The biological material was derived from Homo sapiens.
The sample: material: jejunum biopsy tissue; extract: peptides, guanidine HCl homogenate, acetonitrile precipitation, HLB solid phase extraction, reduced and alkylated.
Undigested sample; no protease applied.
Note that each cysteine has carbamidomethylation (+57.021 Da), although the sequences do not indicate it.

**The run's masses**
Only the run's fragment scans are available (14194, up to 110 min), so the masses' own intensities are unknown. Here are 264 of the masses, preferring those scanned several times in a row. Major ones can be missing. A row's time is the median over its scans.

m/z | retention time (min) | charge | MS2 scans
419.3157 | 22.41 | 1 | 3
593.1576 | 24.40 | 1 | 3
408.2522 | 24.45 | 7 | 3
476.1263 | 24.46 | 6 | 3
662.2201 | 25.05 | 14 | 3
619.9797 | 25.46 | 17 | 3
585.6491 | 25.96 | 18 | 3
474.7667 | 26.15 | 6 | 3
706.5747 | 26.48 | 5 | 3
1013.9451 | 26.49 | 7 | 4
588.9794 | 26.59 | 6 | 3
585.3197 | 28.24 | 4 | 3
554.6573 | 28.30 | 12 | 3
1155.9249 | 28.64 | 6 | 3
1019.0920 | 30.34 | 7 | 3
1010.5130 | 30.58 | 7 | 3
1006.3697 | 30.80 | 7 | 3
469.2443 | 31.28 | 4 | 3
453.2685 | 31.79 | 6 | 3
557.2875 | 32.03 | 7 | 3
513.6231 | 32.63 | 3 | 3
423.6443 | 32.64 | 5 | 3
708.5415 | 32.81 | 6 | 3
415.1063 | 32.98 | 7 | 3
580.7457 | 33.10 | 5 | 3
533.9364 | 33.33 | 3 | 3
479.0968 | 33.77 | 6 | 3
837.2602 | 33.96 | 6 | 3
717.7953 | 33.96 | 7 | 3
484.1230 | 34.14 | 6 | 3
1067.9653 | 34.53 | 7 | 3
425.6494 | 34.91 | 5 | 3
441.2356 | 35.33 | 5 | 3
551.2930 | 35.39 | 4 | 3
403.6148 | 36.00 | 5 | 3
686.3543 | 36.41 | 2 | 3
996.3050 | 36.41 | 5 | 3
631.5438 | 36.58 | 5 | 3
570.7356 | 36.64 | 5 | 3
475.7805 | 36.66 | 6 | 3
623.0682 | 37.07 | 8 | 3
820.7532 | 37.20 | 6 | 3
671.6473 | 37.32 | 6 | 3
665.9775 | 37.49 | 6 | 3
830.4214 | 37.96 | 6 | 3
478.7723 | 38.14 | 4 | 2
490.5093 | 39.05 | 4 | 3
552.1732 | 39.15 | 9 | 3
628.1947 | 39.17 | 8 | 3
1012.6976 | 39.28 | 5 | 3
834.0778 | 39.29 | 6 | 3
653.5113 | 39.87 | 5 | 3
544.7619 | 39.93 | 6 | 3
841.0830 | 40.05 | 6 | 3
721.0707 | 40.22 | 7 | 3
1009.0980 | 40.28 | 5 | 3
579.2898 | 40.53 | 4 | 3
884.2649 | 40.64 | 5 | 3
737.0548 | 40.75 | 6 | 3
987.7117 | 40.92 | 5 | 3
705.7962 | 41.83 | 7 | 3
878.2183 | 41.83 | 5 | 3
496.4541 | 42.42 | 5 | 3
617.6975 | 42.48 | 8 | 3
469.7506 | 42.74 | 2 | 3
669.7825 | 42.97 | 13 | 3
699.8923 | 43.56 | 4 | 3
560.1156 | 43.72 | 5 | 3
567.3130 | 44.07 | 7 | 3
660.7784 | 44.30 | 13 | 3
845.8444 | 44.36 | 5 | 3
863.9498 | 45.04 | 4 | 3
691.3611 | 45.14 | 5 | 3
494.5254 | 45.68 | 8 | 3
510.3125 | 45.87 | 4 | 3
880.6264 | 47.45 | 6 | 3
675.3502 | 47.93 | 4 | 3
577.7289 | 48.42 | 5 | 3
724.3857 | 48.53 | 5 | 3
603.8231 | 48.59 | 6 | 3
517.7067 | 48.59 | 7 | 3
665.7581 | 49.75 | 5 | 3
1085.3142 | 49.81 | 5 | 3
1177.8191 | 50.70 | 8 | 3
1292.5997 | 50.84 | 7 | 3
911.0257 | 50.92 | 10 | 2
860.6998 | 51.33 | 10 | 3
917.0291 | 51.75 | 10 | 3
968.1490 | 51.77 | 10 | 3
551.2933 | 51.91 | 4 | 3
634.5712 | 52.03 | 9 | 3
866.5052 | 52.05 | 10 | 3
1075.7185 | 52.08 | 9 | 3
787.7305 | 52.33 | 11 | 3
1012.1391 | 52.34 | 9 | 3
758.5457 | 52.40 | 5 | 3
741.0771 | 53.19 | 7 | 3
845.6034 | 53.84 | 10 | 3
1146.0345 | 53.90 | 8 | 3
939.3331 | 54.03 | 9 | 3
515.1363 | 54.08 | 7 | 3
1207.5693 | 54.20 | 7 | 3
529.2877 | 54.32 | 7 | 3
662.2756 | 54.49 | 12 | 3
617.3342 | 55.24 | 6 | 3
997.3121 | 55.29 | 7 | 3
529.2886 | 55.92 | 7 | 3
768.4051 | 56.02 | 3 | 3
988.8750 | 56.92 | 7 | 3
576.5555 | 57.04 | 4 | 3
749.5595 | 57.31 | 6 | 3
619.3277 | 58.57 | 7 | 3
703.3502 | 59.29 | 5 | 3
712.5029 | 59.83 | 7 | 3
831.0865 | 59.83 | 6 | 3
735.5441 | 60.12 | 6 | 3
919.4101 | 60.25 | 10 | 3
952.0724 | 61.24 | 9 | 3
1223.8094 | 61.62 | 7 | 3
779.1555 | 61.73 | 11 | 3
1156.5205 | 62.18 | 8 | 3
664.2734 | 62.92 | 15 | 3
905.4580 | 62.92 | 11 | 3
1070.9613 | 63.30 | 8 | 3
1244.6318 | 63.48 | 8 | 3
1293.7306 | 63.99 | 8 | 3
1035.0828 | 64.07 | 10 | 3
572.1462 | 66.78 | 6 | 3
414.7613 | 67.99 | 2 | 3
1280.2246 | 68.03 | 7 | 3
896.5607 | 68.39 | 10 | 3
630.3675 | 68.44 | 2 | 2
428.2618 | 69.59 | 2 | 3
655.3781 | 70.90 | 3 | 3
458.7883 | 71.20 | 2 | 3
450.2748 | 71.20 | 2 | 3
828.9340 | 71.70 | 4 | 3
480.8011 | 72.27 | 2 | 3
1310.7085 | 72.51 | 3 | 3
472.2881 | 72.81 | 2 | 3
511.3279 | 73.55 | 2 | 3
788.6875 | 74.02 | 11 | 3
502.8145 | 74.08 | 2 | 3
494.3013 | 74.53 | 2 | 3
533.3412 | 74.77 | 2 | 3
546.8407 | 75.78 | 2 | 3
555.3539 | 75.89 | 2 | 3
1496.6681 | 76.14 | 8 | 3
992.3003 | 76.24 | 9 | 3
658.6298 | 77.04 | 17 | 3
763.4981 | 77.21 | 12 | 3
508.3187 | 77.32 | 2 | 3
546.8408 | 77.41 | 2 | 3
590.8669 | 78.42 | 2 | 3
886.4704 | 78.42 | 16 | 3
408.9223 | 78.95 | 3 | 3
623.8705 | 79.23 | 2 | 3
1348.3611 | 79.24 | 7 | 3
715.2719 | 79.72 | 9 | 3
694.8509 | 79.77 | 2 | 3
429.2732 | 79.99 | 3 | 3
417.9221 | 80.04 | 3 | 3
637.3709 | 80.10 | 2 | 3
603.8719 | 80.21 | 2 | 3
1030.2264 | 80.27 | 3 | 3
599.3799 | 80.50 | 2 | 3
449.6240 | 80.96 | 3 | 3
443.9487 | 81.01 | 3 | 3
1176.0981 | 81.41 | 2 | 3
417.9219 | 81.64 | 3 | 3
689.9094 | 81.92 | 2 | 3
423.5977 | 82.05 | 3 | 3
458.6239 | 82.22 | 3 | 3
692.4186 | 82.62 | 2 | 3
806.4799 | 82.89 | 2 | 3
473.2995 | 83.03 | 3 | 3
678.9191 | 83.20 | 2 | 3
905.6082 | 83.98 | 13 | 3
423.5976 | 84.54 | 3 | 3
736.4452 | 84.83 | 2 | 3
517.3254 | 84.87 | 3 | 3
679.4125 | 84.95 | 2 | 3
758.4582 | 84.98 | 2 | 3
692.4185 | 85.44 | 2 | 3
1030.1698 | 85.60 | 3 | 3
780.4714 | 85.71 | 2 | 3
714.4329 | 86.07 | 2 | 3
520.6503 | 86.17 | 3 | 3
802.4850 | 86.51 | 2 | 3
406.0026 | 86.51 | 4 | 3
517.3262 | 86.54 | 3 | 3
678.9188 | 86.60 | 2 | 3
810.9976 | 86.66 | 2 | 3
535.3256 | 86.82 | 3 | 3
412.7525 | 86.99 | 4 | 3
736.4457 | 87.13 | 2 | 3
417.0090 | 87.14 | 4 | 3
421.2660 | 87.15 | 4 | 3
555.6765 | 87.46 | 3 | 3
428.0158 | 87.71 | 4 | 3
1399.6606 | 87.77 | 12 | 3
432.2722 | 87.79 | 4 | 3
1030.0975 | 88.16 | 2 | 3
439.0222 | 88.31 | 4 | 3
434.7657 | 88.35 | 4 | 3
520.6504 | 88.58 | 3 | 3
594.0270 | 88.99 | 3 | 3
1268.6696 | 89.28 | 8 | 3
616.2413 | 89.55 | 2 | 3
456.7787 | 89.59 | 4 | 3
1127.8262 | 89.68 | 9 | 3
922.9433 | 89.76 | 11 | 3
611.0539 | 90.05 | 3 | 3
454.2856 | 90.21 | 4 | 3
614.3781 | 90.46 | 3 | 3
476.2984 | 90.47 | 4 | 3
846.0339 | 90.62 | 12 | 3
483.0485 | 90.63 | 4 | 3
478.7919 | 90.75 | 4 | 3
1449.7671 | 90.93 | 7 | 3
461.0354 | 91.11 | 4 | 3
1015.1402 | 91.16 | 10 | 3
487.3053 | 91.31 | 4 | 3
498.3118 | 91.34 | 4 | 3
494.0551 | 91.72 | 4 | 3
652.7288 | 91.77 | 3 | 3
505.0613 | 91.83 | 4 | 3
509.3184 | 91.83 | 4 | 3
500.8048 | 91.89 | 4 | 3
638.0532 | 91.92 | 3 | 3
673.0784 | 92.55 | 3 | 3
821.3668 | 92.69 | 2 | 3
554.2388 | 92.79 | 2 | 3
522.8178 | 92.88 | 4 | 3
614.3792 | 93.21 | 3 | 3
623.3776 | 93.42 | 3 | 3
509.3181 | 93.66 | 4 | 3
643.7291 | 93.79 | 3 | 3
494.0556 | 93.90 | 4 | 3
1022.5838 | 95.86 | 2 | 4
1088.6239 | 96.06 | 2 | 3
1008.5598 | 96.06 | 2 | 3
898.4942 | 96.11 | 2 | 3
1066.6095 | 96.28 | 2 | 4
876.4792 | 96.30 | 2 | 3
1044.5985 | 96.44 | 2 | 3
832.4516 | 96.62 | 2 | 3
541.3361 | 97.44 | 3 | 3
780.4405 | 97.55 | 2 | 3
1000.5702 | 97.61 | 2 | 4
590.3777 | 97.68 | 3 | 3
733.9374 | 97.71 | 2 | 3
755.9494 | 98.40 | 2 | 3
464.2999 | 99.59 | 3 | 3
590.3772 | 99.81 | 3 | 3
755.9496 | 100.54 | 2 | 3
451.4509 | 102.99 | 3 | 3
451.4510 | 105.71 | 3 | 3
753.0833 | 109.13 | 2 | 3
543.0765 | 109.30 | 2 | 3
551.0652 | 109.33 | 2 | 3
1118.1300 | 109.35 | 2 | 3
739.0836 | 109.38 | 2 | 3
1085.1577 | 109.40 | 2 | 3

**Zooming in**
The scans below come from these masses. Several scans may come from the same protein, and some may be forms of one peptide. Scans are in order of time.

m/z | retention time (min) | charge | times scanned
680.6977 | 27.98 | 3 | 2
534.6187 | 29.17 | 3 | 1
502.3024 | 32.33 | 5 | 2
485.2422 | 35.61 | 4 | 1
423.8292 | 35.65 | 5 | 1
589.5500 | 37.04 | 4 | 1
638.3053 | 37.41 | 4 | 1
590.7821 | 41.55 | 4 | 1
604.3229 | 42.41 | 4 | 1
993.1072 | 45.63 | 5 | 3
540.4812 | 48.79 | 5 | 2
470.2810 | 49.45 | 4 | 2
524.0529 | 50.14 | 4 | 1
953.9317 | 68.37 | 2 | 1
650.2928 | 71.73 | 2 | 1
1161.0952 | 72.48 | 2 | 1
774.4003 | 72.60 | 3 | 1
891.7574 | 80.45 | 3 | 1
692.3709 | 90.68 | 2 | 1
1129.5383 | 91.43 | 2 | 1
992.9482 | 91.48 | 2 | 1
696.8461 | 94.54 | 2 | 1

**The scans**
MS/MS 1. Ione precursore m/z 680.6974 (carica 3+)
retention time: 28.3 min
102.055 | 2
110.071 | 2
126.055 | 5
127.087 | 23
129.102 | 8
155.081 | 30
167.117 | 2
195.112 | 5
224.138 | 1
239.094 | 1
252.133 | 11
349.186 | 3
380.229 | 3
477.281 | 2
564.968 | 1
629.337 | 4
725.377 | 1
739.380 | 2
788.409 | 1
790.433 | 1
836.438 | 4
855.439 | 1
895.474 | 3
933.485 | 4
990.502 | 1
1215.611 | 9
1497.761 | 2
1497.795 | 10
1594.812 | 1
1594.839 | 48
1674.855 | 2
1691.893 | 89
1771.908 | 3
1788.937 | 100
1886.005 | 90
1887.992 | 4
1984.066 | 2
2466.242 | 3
Peptide candidates:
1. GPPPPPPGKPQGPPPQGGRPQ [secure]
From: Salivary acidic proline-rich phosphoprotein 1/2 (PRH1, P02810)
Peak identities:
ion	m/z
y7	739.380
y8	836.438
y9	933.485
y10	990.502
y12	1215.611
y15	1497.795
y16	1594.839
y17	1691.893
y18	1788.937
y19	1886.005
y19^3+	629.337
b2	155.081
b3	252.133
b4	349.186
y17-NH3	1674.855
y18-NH3	1771.908
a2	127.087
a3	224.138
int PP-CO	167.117
int PP	195.112
int PPGK	380.229
int PPPGK	477.281

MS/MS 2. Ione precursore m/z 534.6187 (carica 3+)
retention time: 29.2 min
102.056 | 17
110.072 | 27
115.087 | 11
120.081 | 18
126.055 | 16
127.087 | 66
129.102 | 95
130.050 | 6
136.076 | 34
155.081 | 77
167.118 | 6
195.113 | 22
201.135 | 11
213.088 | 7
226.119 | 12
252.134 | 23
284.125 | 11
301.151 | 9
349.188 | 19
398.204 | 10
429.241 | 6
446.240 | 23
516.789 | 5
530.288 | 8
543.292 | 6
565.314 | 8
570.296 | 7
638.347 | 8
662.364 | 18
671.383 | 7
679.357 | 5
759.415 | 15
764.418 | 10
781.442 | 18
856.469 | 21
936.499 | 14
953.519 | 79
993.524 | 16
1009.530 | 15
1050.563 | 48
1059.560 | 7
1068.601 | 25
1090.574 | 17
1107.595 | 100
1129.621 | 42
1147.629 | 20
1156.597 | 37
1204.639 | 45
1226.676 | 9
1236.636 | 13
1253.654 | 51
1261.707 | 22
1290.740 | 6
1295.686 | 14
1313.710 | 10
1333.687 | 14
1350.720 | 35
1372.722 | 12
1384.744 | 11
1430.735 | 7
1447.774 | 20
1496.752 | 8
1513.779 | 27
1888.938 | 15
Relative to scan 1, this peptide measures about 438.24 Da lighter. Shared peaks include scan 1's b2, b3 and b4. Shifted by that mass: scan 1's y7 to 301.151 (y3 here), y8 to 398.204 (y4 here), y15 to 1059.560 (y11 here), y17 to 1253.654 (y13 here), y18 to 1350.720 (y14 here).
Peptide candidates:
1. GPPPPPPGKPQGPPPQG [secure]
From: Salivary acidic proline-rich phosphoprotein 1/2 (PRH1, P02810)
Peak identities:
ion	m/z
y3	301.151
y4	398.204
y11	1059.560
y11^2+	530.288
y13	1253.654
y14	1350.720
y15	1447.774
b2	155.081
b3	252.134
b4	349.188
b5	446.240
b6	543.292
b11	1050.563
b12	1107.595
b13	1204.639
y3-NH3	284.125
y12-NH3^2+	570.296
y13-NH3	1236.636
y14-NH3	1333.687
y15-NH3	1430.735
b8-H2O	679.357
b11-H2O^2+	516.789
b12-NH3	1090.574
a2	127.087
int PP-CO	167.118
int PP	195.113
int PQ	226.119

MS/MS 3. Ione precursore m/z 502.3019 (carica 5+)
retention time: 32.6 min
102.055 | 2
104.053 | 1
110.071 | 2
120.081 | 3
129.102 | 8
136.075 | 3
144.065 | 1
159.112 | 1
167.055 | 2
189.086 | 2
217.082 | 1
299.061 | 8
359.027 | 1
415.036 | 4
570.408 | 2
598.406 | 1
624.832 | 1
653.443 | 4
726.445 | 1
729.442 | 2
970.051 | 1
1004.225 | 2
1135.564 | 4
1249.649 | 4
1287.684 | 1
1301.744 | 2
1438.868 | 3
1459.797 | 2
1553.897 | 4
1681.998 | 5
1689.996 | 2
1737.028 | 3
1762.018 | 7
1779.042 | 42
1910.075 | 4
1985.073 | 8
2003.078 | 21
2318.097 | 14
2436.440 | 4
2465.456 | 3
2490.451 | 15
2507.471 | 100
Peptide candidates:
1. KRVTIMPKDIQLARRIRGERA [probable]
From: Histone H3.3 (H3-3A, P84243) (or a close relative)
Peak identities:
ion	m/z
y12	1438.868
y13	1553.897
y14	1681.998
y15	1779.042
y16	1910.075
b5	598.406
b6	729.442
y15-NH3	1762.018
a5	570.408
p	2507.471
immonium E	102.055
immonium M	104.053

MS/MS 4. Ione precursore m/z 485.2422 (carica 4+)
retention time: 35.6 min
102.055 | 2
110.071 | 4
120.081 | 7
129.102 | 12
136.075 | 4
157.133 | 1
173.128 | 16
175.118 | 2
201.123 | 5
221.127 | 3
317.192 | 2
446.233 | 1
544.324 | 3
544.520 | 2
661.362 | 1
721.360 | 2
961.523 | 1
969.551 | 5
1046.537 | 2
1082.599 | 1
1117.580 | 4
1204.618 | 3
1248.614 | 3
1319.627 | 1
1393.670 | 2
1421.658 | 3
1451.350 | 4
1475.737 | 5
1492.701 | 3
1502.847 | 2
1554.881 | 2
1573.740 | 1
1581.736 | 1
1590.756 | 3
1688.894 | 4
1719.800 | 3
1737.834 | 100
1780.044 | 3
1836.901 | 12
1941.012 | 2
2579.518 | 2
Peptide candidates:
1. TVFDRDNNRVGFAEAAR [probable]
From: Cathepsin D (CTSD, P07339)
Peak identities:
ion	m/z
y1	175.118
y3	317.192
y4	446.233
y7	721.360
y11	1204.618
y12	1319.627
y13	1475.737
y14	1590.756
y15	1737.834
y16	1836.901
b2	201.123
y14-NH3	1573.740
a2	173.128
immonium E	102.055
immonium F	120.081

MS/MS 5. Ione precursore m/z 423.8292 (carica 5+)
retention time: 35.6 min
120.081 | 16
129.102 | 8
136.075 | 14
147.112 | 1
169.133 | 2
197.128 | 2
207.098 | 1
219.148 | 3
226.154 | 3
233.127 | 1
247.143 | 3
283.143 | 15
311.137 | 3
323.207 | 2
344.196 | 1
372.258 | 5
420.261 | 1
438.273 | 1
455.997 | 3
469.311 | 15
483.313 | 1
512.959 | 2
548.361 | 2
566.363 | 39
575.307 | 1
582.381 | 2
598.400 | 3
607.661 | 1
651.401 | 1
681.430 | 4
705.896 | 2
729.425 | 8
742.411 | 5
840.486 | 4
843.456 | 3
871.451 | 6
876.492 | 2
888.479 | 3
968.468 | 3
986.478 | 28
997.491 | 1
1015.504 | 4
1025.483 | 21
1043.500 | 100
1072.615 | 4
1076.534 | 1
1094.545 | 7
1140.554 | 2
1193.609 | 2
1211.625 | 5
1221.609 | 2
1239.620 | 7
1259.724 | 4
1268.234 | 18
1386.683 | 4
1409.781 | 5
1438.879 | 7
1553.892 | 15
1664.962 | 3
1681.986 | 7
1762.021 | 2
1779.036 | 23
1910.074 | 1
Peptide candidates:
1. RGLRVCEDGPVFYPPPKK [secure]
From: Ribonuclease T2 (RNASET2, O00584)
Peak identities:
ion	m/z
y1	147.112
y3	372.258
y4	469.311
y5	566.363
y6	729.425
y7	876.492
y9	1072.615
b4	483.313
b5	582.381
b6	742.411
b7	871.451
b8	986.478
b9	1043.500
b10	1140.554
b11	1239.620
b12	1386.683
y1-H2O	129.102
b8-H2O	968.468
b9-H2O	1025.483
b11-H2O	1221.609
a7	843.456
a9	1015.504
a11	1211.625
int PV-CO	169.133
int PV	197.128
int VF-CO	219.148
int PK	226.154
int VF	247.143
int FY-CO	283.143
int FY	311.137
int PPK	323.207
int PVF	344.196
int PPPK	420.261
immonium F	120.081
immonium Y	136.075

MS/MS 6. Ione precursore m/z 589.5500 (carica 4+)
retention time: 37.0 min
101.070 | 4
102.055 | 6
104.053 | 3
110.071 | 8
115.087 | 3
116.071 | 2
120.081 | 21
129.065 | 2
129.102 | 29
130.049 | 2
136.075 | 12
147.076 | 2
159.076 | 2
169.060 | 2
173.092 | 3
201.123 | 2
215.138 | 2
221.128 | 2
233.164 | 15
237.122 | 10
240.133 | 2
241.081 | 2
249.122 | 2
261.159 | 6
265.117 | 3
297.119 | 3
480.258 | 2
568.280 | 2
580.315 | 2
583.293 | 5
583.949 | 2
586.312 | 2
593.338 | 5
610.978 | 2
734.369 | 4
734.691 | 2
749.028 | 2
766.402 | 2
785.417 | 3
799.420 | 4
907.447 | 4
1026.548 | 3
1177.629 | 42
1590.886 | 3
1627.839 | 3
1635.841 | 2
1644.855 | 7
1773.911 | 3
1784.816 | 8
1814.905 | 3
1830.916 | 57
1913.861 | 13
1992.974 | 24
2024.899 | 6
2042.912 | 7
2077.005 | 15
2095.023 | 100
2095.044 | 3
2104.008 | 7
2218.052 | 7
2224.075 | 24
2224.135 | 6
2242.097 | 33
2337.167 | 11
Peptide candidates:
1. IFTYGELQRMQEKERNKGQ [probable]
From: Promotilin (MLN, P12872)
Peak identities:
ion	m/z
y1	147.076
y13	1644.855
y14	1773.911
y15	1830.916
y15^3+	610.978
y17	2095.044
y18	2242.097
b2	261.159
y1-H2O	129.065
y1-NH3	130.049
y13-NH3	1627.839
y15-NH3^2+	907.447
y17-H2O	2077.005
y18-H2O	2224.075
a2	233.164
immonium Q	101.070
immonium E	102.055
immonium M	104.053
immonium F	120.081
immonium Y	136.075

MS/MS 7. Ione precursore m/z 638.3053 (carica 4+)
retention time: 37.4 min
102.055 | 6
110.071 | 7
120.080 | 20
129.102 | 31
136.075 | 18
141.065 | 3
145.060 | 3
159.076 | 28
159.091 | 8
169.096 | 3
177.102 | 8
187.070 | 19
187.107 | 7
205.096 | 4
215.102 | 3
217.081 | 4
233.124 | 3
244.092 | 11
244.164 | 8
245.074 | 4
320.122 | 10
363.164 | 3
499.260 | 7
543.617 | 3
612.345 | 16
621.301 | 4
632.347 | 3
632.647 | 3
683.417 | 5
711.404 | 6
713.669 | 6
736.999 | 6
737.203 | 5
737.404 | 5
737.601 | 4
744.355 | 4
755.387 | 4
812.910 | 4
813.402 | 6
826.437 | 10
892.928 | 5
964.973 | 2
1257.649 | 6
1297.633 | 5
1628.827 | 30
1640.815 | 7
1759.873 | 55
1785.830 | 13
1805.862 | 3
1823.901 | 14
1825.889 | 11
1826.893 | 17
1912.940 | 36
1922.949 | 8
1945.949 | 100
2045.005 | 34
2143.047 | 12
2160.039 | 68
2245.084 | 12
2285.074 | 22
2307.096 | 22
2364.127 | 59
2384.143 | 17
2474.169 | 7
Peptide candidates:
1. DAGFDVWMGNSRGNTWSRKHKT [probable]
From: Lysosomal acid lipase/cholesteryl ester hydrolase (LIPA, P38571)
Peak identities:
ion	m/z
y14	1628.827
y14^3+	543.617
y15	1759.873
y16	1945.949
y17	2045.005
y18	2160.039
y19	2307.096
y20	2364.127
b2	187.070
b3	244.092
y1-H2O	102.055
a2	159.076
int GF-CO	177.102
int DV-CO	187.107
int GF	205.096
int DV	215.102
int GFD	320.122
immonium H	110.071
immonium F	120.080
immonium W	159.091

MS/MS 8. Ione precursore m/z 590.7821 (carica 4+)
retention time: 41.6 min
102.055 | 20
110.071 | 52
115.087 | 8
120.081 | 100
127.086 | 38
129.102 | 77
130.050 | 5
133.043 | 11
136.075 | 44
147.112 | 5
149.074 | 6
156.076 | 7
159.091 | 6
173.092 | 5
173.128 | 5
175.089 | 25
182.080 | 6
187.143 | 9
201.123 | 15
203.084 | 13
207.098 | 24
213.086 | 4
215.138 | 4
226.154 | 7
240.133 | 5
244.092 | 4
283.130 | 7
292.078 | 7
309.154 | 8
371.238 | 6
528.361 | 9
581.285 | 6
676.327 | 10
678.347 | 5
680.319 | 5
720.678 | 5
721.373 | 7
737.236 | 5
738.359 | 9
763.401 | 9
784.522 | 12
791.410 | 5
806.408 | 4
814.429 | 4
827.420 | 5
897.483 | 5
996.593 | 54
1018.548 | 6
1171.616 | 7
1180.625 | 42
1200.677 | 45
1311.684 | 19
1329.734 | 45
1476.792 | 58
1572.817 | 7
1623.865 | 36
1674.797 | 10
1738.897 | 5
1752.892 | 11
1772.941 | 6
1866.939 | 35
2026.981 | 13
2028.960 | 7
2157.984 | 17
Peptide candidates:
1. AMMCNEFFEGFPDKQPRKK [secure]
From: Protein S100-A4 (S100A4, P26447)
Peak identities:
ion	m/z
y1	147.112
y4	528.361
y6	784.522
y8	996.593
y10	1200.677
y11	1329.734
y12	1476.792
y13	1623.865
y14	1752.892
y15	1866.939
y16	2026.981
y16^3+	676.327
y17	2157.984
b2	203.084
b6	737.236
y1-H2O	129.102
a2	175.089
int PD	213.086
int NE	244.092
int MC	292.078
immonium E	102.055
immonium F	120.081
immonium C(cam)	133.043

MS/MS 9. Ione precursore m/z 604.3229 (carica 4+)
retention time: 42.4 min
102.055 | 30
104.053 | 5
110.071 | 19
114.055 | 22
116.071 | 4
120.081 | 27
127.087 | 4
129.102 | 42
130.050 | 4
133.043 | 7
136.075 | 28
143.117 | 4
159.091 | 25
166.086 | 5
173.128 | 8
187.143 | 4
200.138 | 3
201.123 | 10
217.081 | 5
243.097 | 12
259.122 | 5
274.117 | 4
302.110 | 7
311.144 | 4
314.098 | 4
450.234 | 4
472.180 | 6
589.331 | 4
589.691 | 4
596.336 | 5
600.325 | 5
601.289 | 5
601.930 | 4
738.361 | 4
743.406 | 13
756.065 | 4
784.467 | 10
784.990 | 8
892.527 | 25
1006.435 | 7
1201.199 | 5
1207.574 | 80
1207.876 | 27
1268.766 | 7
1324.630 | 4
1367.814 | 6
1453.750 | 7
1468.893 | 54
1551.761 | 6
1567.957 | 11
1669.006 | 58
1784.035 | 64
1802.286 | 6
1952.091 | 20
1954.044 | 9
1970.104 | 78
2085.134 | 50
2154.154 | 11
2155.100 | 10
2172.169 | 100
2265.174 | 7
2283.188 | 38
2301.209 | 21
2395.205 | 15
Peptide candidates:
1. [+42.0106]-AESDWDTVTVLRKKGPTAAQAK [secure]
From: Endothelial differentiation-related factor 1 (EDF1, O60869)
Peak identities:
ion	m/z
y6	589.331
y8	743.406
y12	1268.766
y14	1468.893
y15	1567.957
y16	1669.006
y17	1784.035
y17^2+	892.527
y18	1970.104
y19	2085.134
y20	2172.169
y21	2301.209
b1	114.055
b2	243.097
y1-H2O	129.102
y2-H2O	200.138
y2-NH3	201.123
y18-H2O	1952.091
y20-H2O	2154.154
y21-H2O	2283.188
int ES	217.081
int DW-CO	274.117
int DW	302.110
immonium E	102.055
immonium W	159.091

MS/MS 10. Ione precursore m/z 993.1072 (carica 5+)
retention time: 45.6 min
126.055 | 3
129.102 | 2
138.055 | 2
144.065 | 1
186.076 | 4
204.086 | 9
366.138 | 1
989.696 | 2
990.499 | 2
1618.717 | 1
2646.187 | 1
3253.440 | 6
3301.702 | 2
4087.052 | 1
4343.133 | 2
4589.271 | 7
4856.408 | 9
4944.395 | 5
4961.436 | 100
Peptide candidates: unassigned

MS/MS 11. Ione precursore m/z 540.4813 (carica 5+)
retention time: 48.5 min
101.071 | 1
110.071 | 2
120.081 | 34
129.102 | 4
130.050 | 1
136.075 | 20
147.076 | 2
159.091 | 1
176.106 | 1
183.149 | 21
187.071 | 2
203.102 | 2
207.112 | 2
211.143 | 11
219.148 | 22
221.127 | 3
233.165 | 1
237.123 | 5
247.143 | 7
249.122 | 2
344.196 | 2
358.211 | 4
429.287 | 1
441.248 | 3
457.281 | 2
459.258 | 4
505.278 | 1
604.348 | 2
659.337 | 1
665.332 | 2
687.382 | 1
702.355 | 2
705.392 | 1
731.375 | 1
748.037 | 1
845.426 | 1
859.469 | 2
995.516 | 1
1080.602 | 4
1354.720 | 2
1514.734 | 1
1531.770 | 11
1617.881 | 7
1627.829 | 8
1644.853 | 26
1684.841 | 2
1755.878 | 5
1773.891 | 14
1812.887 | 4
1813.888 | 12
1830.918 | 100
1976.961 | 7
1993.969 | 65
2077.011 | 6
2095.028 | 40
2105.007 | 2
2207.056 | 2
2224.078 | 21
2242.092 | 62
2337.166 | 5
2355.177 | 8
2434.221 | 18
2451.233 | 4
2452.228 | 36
Relative to scan 6, this peptide measures about 343.20 Da heavier. The peaks in common include that scan's y1, y13, y14, y15, y17 and y18. Moved by the same mass: scan 6's b2 to 604.348 (b5 here).
Peptide candidates:
1. FVPIFTYGELQRMQEKERNKGQ [secure]
From: Promotilin (MLN, P12872)
Peak identities:
ion	m/z
y1	147.076
y6	731.375
y7	859.469
y11^2+	702.355
y12	1531.770
y13	1644.853
y14	1773.891
y15	1830.918
y16	1993.969
y16^3+	665.332
y17	2095.028
y18	2242.092
y18^3+	748.037
y19	2355.177
y20	2452.228
b2	247.143
b3	344.196
b4	457.281
b5	604.348
b6	705.392
y1-NH3	130.050
y2-NH3	187.071
y12-NH3	1514.734
y13-NH3	1627.829
y14-H2O	1755.878
y15-NH3	1813.888
y16-NH3	1976.961
y17-H2O	2077.011
y18-H2O	2224.078
y19-H2O	2337.166
y20-H2O	2434.221
b6-H2O	687.382
a2	219.148
a4	429.287
int PI-CO	183.149
int PI	211.143
int FT-CO	221.127
int FT	249.122
int PIF	358.211
int PIFT	459.258
immonium Q	101.071
immonium F	120.081
immonium Y	136.075

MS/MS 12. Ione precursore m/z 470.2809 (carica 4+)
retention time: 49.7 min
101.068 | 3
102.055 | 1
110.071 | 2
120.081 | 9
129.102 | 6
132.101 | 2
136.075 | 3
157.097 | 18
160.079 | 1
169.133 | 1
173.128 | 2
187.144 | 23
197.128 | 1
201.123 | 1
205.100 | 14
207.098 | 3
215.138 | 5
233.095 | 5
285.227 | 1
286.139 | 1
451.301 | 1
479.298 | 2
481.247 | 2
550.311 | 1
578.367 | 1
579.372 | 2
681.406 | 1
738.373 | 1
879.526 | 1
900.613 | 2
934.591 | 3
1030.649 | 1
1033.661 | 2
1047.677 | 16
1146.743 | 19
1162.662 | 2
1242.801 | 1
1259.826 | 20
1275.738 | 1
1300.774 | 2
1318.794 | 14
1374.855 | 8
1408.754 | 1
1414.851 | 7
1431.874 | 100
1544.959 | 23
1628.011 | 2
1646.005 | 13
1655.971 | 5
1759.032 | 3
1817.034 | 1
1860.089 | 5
Peptide candidates:
1. TMTLGDIVFKRISKRI [secure]
From: Fatty acid-binding protein, liver (FABP1, P07148)
Peak identities:
ion	m/z
y1	132.101
y7	900.613
y8	1047.677
y9	1146.743
y10	1259.826
y11	1374.855
y12	1431.874
y13	1544.959
y14	1646.005
b2	233.095
y8-NH3	1030.649
y10-NH3	1242.801
y12-NH3	1414.851
y15-H2O	1759.032
a2	205.100
int IS-CO	173.128
int TL-CO	187.144
int TL-H2O	197.128
int IS	201.123
int TL	215.138
int LGD	286.139
immonium F	120.081

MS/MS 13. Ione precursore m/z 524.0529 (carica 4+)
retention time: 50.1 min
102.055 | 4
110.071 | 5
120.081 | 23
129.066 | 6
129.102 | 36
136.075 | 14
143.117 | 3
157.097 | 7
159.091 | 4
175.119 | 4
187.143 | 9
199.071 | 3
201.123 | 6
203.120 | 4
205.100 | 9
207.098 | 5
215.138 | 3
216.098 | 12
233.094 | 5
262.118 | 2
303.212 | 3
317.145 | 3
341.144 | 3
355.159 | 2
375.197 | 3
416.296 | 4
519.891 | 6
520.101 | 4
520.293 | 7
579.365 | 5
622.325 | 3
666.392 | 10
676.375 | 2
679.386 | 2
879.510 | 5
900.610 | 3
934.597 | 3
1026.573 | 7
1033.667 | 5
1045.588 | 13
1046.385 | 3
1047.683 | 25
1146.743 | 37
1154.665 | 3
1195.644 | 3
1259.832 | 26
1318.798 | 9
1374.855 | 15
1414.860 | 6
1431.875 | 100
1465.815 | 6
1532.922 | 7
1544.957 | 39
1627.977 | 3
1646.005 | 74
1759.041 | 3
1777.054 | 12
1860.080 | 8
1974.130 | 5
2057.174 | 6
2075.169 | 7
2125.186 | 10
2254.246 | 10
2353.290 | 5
Compared with scan 12, this peptide measures about 215.09 Da heavier. The peaks in common include that scan's y7, y8, y9, y10, y11, y12, y13 and y14.
Peptide candidates:
1. TNTMTLGDIVFKRISKRI [secure]
From: Fatty acid-binding protein, liver (FABP1, P07148)
Peak identities:
ion	m/z
y3	416.296
y7	900.610
y8	1047.683
y9	1146.743
y10	1259.832
y11	1374.855
y12	1431.875
y13	1544.957
y14	1646.005
y15	1777.054
b2	216.098
b3	317.145
y12-NH3	1414.860
y15-H2O	1759.041
y16-H2O	1860.080
y17-H2O	1974.130
b2-NH3	199.071
int TL-CO	187.143
int IS	201.123
int TM-CO	205.100
int TL	215.138
int TM	233.094
immonium F	120.081

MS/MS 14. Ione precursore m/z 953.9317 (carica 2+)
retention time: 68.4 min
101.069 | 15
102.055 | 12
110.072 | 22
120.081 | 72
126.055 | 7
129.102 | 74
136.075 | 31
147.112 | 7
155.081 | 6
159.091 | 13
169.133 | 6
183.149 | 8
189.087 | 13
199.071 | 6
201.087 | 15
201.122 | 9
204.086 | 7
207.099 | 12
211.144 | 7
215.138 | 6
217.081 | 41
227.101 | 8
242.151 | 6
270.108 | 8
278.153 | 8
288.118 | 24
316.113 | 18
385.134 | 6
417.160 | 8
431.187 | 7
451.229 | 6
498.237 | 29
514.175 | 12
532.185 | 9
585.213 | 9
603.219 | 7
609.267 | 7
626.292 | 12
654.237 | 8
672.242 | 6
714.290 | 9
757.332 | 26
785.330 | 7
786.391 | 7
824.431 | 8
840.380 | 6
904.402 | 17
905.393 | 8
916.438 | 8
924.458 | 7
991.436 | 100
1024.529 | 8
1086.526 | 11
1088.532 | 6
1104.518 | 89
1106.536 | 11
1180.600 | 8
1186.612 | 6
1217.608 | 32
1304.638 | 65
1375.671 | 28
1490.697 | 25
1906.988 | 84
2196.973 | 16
Peptide candidates:
1. SEAEDASLLSFMQGYMK [secure]
From: Apolipoprotein C-III (APOC3, P02656)
Peak identities:
ion	m/z
y1	147.112
y2	278.153
y4	498.237
y5	626.292
y6	757.332
y7	904.402
y8	991.436
y9	1104.518
y10	1217.608
y11	1304.638
y12	1375.671
y13	1490.697
b2	217.081
b3	288.118
b4	417.160
b5	532.185
b6	603.219
y1-H2O	129.102
y5-NH3	609.267
b2-H2O	199.071
b3-H2O	270.108
b5-H2O	514.175
b6-H2O	585.213
b7-H2O	672.242
b8-H2O	785.330
a2	189.087
int EA	201.087
int SL	201.122
int AED	316.113
immonium Q	101.069
immonium E	102.055
immonium F	120.081
immonium Y	136.075

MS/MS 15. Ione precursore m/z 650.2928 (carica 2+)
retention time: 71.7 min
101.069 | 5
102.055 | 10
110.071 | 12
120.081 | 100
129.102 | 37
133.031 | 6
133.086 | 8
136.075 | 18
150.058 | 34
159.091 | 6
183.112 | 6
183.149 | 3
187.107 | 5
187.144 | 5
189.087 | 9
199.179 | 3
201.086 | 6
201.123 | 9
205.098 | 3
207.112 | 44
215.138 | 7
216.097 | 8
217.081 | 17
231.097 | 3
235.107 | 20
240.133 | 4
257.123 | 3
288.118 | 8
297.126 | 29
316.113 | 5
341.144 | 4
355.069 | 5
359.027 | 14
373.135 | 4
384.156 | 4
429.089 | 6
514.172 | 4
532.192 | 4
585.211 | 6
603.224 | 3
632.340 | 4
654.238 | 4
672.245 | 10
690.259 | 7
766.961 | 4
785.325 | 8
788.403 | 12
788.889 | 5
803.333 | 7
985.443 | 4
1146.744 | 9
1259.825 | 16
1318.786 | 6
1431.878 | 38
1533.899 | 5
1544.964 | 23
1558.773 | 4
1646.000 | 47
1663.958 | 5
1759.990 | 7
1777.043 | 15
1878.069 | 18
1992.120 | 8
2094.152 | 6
Relative to scan 14, the neutral mass is about 607.28 Da lighter. Recurring here: that scan's b2, b3, b5 and b6. Moved by the same mass: scan 14's y6 to 150.058 (y1 here), y7 to 297.126 (y2 here), y8 to 384.156 (y3 here).
Peptide candidates:
1. SEAEDASLLSFM [secure]
From: Apolipoprotein C-III (APOC3, P02656)
Peak identities:
ion	m/z
y1	150.058
y2	297.126
y3	384.156
b2	217.081
b3	288.118
b5	532.192
b6	603.224
b7	690.259
b8	803.333
b5-H2O	514.172
b6-H2O	585.211
b7-H2O	672.245
b8-H2O	785.325
b10-H2O	985.443
a2	189.087
int AED	316.113
immonium E	102.055
immonium F	120.081

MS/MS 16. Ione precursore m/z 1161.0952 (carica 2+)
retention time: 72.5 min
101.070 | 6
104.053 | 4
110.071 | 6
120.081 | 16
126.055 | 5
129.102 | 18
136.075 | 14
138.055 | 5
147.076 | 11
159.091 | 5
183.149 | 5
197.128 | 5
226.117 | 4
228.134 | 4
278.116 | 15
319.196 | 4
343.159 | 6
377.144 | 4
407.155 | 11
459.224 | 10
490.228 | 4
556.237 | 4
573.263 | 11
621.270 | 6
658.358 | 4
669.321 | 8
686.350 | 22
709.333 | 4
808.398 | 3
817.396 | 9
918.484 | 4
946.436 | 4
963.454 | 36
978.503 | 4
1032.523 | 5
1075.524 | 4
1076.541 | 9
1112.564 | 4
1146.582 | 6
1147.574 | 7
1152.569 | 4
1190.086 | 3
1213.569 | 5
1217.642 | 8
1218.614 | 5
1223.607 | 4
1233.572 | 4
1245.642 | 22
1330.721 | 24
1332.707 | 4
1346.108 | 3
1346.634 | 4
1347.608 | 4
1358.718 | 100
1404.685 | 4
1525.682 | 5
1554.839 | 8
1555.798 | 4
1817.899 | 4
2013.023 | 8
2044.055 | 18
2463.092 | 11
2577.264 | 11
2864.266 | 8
Peptide candidates:
1. MAYPRISVNNVLPVFDNLMQ [probable]
From: Cathepsin D (CTSD, P07339)
Peak identities:
ion	m/z
y1	147.076
y2	278.116
y8	963.454
y9	1076.541
b8	918.484
b9	1032.523
b10	1146.582
b11	1245.642
b12	1358.718
b14	1554.839
b18	2044.055
y8-NH3	946.436
a11	1217.642
a12	1330.721
p-NH3^2+	1152.569
int PV	197.128
int NL	228.134
int DNL	343.159
int FDN	377.144
int PVFD	459.224
int FDNL	490.228
int PVFDN	573.263
int PVFDNL	686.350
immonium Q	101.070
immonium M	104.053
immonium F	120.081
immonium Y	136.075

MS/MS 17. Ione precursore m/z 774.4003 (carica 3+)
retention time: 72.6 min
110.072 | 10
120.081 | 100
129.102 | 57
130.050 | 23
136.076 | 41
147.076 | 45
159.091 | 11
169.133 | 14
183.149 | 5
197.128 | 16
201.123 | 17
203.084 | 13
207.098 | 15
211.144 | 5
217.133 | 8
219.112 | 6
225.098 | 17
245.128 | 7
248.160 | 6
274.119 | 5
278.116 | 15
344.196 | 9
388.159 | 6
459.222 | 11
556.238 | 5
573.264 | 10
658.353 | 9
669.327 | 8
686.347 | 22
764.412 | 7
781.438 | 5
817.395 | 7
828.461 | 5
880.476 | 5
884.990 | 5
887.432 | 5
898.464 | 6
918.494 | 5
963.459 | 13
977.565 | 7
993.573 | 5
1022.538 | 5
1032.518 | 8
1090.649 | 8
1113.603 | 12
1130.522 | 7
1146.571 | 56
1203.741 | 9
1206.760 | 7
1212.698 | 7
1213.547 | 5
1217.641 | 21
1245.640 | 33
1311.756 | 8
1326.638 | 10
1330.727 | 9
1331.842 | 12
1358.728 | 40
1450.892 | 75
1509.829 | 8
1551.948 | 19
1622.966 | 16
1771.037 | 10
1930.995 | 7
Same neutral mass as scan 16, at another charge and at about the same time. Shared peaks include scan 16's b8, b9, b10, b11, b12, y1, y2 and y8.
Peptide candidates:
1. MAYPRISVNNVLPVFDNLMQ [probable]
From: Cathepsin D (CTSD, P07339)
Peak identities:
ion	m/z
y1	147.076
y2	278.116
y8	963.459
b2	203.084
b8	918.494
b9	1032.518
b10	1146.571
b11	1245.640
b12	1358.728
b17	1930.995
b18^2+	1022.538
y1-NH3	130.050
a11	1217.641
a12	1330.727
int PV-CO	169.133
int LP-CO	183.149
int PV	197.128
int IS	201.123
int LP	211.144
int PVF	344.196
int PVFD	459.222
int PVFDN	573.264
int PVFDNL	686.347
immonium F	120.081
immonium Y	136.076

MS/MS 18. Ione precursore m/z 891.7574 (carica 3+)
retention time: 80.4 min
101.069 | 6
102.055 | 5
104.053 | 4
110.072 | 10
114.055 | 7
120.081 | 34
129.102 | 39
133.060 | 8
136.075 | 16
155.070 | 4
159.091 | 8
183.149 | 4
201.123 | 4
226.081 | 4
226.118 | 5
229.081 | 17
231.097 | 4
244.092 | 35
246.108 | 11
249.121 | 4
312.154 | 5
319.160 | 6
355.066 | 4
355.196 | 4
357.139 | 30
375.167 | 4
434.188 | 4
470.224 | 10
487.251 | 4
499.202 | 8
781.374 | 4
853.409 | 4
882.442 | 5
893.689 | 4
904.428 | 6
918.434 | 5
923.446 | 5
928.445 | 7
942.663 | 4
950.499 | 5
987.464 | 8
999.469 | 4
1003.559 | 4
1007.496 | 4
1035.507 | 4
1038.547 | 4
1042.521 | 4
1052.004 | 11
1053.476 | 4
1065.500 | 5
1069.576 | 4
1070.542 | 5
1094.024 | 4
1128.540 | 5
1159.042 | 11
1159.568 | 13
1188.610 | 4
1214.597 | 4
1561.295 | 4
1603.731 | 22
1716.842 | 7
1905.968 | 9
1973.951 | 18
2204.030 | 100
Peptide candidates:
1. [+42.0106]-ADQLTEEQIAEFKEAFSLFDKDG [secure]
From: Calmodulin-1 (CALM1, P0DP23)
Peak identities:
ion	m/z
y3	319.160
y4	434.188
y7	781.374
y8	928.445
y9	999.469
y15	1716.842
y17	1973.951
y17^2+	987.464
y18^2+	1052.004
y19	2204.030
b1	114.055
b2	229.081
b3	357.139
b4	470.224
y19-NH3^2+	1094.024
y21-NH3^2+	1214.597
b9-NH3	1053.476
int SL	201.123
int TE	231.097
int DQ	244.092
immonium Q	101.069
immonium E	102.055
immonium F	120.081

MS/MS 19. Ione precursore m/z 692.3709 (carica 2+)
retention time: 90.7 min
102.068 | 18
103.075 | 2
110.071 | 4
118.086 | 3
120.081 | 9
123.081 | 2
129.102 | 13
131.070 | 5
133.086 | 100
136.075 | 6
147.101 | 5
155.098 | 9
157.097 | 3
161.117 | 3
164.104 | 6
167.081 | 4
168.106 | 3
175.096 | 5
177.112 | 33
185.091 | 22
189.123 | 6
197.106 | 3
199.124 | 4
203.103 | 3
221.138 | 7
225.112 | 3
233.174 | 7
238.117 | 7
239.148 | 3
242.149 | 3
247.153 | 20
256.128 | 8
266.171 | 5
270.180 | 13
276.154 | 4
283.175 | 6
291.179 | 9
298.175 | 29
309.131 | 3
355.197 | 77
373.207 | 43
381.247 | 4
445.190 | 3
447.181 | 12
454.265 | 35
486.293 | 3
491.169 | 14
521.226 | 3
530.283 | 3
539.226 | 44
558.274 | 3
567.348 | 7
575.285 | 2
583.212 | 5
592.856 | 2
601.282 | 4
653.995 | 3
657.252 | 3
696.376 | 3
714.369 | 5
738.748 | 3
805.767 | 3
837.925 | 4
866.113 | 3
Peptide candidates:
1. [+42.0106]-AALGVLESDLPSAV [secure]
From: Neuroguidin (NGDN, Q8NEJ9)
Peak identities:
ion	m/z
y1	118.086
y2	189.123
y3	276.154
y4	373.207
y5	486.293
b2	185.091
b3	298.175
b4	355.197
b5	454.265
b6	567.348
b2-H2O	167.081
a2	157.097
a3	270.180
int PSA-H2O	238.117
int ALG	242.149
int PSA	256.128
int LESD	445.190

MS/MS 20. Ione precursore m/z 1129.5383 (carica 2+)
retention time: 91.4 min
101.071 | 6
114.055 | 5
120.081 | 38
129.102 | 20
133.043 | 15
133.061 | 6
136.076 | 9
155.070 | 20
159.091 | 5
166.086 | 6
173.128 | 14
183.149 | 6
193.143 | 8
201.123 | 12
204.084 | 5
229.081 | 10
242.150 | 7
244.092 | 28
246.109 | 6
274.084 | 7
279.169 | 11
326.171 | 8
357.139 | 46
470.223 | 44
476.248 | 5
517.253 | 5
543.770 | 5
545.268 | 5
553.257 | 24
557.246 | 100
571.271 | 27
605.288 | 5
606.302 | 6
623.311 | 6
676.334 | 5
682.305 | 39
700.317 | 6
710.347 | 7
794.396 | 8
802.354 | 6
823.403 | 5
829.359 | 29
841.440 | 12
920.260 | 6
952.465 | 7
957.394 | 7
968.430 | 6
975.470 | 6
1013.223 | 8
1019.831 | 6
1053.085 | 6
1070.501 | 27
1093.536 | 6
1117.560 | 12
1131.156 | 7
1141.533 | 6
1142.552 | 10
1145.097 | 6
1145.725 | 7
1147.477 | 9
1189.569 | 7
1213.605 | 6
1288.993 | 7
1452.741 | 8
Relative to scan 18, this peptide measures about 415.19 Da lighter. Recurring here: that scan's b1, b2, b3 and b4.
Peptide candidates:
1. [+42.0106]-ADQLTEEQIAEFKEAFSLF [probable]
From: Calmodulin-1 (CALM1, P0DP23)
Peak identities:
ion	m/z
y1	166.086
y2	279.169
y7	841.440
y9	1117.560
b1	114.055
b2	229.081
b3	357.139
b4	470.223
b5	571.271
b6	700.317
b7	829.359
b9	1070.501
b10	1141.533
b5-H2O	553.257
b6-H2O	682.305
int SL-CO	173.128
int SL	201.123
int QL	242.150
int DQ	244.092
int AEFK	476.248
immonium Q	101.071
immonium F	120.081

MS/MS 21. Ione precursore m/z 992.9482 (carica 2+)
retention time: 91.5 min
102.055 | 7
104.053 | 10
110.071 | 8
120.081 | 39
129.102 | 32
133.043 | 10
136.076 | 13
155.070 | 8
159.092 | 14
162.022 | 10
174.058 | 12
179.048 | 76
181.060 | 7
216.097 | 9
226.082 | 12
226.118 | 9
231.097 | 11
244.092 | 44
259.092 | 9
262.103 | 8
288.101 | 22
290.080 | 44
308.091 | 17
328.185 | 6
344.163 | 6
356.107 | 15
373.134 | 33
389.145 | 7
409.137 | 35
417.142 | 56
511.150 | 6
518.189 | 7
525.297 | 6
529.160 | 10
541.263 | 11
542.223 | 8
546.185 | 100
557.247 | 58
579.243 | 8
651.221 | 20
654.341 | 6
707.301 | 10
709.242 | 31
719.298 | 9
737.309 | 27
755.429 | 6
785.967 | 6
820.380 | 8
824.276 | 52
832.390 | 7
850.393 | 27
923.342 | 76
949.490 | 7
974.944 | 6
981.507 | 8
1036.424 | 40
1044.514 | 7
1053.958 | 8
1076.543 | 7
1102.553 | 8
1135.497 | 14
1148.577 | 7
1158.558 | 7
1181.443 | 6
Peptide candidates:
1. [+42.0106]-MNEEYDVIVLGTGLTEC [secure]
From: Rab GDP dissociation inhibitor beta (GDI2, P50395)
Peak identities:
ion	m/z
y1	179.048
y2	308.091
y3	409.137
y5	579.243
y7	737.309
y8	850.393
b1	174.058
b2	288.101
b3	417.142
b4	546.185
b5	709.242
b6	824.276
b7	923.342
b8	1036.424
b9	1135.497
y2-H2O	290.080
y7-H2O	719.298
y8-H2O	832.390
b4-NH3	529.160
a3	389.145
a4	518.189
int GTG	216.097
int NE-H2O	226.082
int TE	231.097
int NE	244.092
int EE	259.092
int DVI	328.185
int NEE	373.134
immonium E	102.055
immonium M	104.053
immonium C(cam)	133.043
immonium Y	136.076

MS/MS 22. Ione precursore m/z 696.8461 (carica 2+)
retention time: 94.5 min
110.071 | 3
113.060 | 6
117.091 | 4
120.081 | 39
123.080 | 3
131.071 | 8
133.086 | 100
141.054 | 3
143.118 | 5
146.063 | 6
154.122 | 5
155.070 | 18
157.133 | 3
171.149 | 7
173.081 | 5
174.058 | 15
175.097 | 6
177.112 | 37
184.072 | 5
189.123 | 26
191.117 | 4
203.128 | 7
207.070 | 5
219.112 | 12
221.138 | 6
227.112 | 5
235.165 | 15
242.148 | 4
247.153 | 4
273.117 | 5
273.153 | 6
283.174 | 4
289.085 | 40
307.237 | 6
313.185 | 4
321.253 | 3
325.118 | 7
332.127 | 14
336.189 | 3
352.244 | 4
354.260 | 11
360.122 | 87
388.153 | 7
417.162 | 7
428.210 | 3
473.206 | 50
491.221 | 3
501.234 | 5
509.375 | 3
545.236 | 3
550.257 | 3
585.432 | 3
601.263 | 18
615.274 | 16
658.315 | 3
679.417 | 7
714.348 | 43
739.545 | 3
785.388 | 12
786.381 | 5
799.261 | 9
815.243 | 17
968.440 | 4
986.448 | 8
Peptide candidates:
1. [+42.0106]-MDALQLANSAFAV [secure]
From: Serpin B5 (SERPINB5, P36952)
Peak identities:
ion	m/z
y2	189.123
y3	336.189
b1	174.058
b2	289.085
b3	360.122
b4	473.206
b5	601.263
b6	714.348
b7	785.388
a1	146.063
a3	332.127
int AF-CO	191.117
int AF	219.112
int LQ	242.148
int ANS	273.117
int ALQ	313.185
int DALQ	428.210
immonium F	120.081

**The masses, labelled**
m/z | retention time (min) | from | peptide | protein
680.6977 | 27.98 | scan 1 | GPPPPPPGKPQGPPPQGGRPQ | PRH1
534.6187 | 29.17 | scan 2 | GPPPPPPGKPQGPPPQG | PRH1
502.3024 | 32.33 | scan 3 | KRVTIMPKDIQLARRIRGERA | H3-3A (or a close relative)
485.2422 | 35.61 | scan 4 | TVFDRDNNRVGFAEAAR | CTSD
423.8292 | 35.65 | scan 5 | RGLRVCEDGPVFYPPPKK | RNASET2
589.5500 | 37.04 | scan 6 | IFTYGELQRMQEKERNKGQ | MLN
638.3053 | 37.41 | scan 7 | DAGFDVWMGNSRGNTWSRKHKT | LIPA
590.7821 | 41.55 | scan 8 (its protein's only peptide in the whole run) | AMMCNEFFEGFPDKQPRKK | S100A4 (rests on one peptide)
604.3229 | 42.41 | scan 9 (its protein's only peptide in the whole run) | [+42.0106]-AESDWDTVTVLRKKGPTAAQAK | EDF1 (rests on one peptide)
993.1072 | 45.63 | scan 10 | no label | -
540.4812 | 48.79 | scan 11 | FVPIFTYGELQRMQEKERNKGQ | MLN
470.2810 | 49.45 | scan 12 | TMTLGDIVFKRISKRI | FABP1
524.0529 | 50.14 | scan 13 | TNTMTLGDIVFKRISKRI | FABP1
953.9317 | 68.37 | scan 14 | SEAEDASLLSFMQGYMK | APOC3
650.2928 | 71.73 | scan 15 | SEAEDASLLSFM | APOC3
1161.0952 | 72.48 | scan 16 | MAYPRISVNNVLPVFDNLMQ | CTSD
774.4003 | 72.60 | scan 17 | MAYPRISVNNVLPVFDNLMQ | CTSD
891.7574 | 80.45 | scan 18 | [+42.0106]-ADQLTEEQIAEFKEAFSLFDKDG | CALM1
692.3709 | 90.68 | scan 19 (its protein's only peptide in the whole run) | [+42.0106]-AALGVLESDLPSAV | NGDN (rests on one peptide)
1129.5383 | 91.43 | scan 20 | [+42.0106]-ADQLTEEQIAEFKEAFSLF | CALM1
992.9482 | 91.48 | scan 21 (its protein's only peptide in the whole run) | [+42.0106]-MNEEYDVIVLGTGLTEC | GDI2 (rests on one peptide)
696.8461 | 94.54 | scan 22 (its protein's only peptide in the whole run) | [+42.0106]-MDALQLANSAFAV | SERPINB5 (rests on one peptide)

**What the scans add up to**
- Scans 1 and 2: 2 peptides of Salivary acidic proline-rich phosphoprotein 1/2 (PRH1, P02810). These scans cover residues 137-157 of its 166 residues.
- Scans 4, 16 and 17: 2 peptides of Cathepsin D (CTSD, P07339). These scans cover residues 201-220 and 395-411 of its 412 residues.
- Scans 6 and 11: 2 peptides of Promotilin (MLN, P12872). These scans cover residues 26-47 of its 115 residues.
- Scans 12 and 13: 2 peptides of Fatty acid-binding protein, liver (FABP1, P07148). These scans cover residues 110-127 of its 127 residues.
- Scans 14 and 15: 2 peptides of Apolipoprotein C-III (APOC3, P02656). These scans cover residues 21-37 of its 99 residues.
- Scans 18 and 20: 2 peptides of Calmodulin-1 (CALM1, P0DP23). These scans cover residues 2-24 of its 149 residues.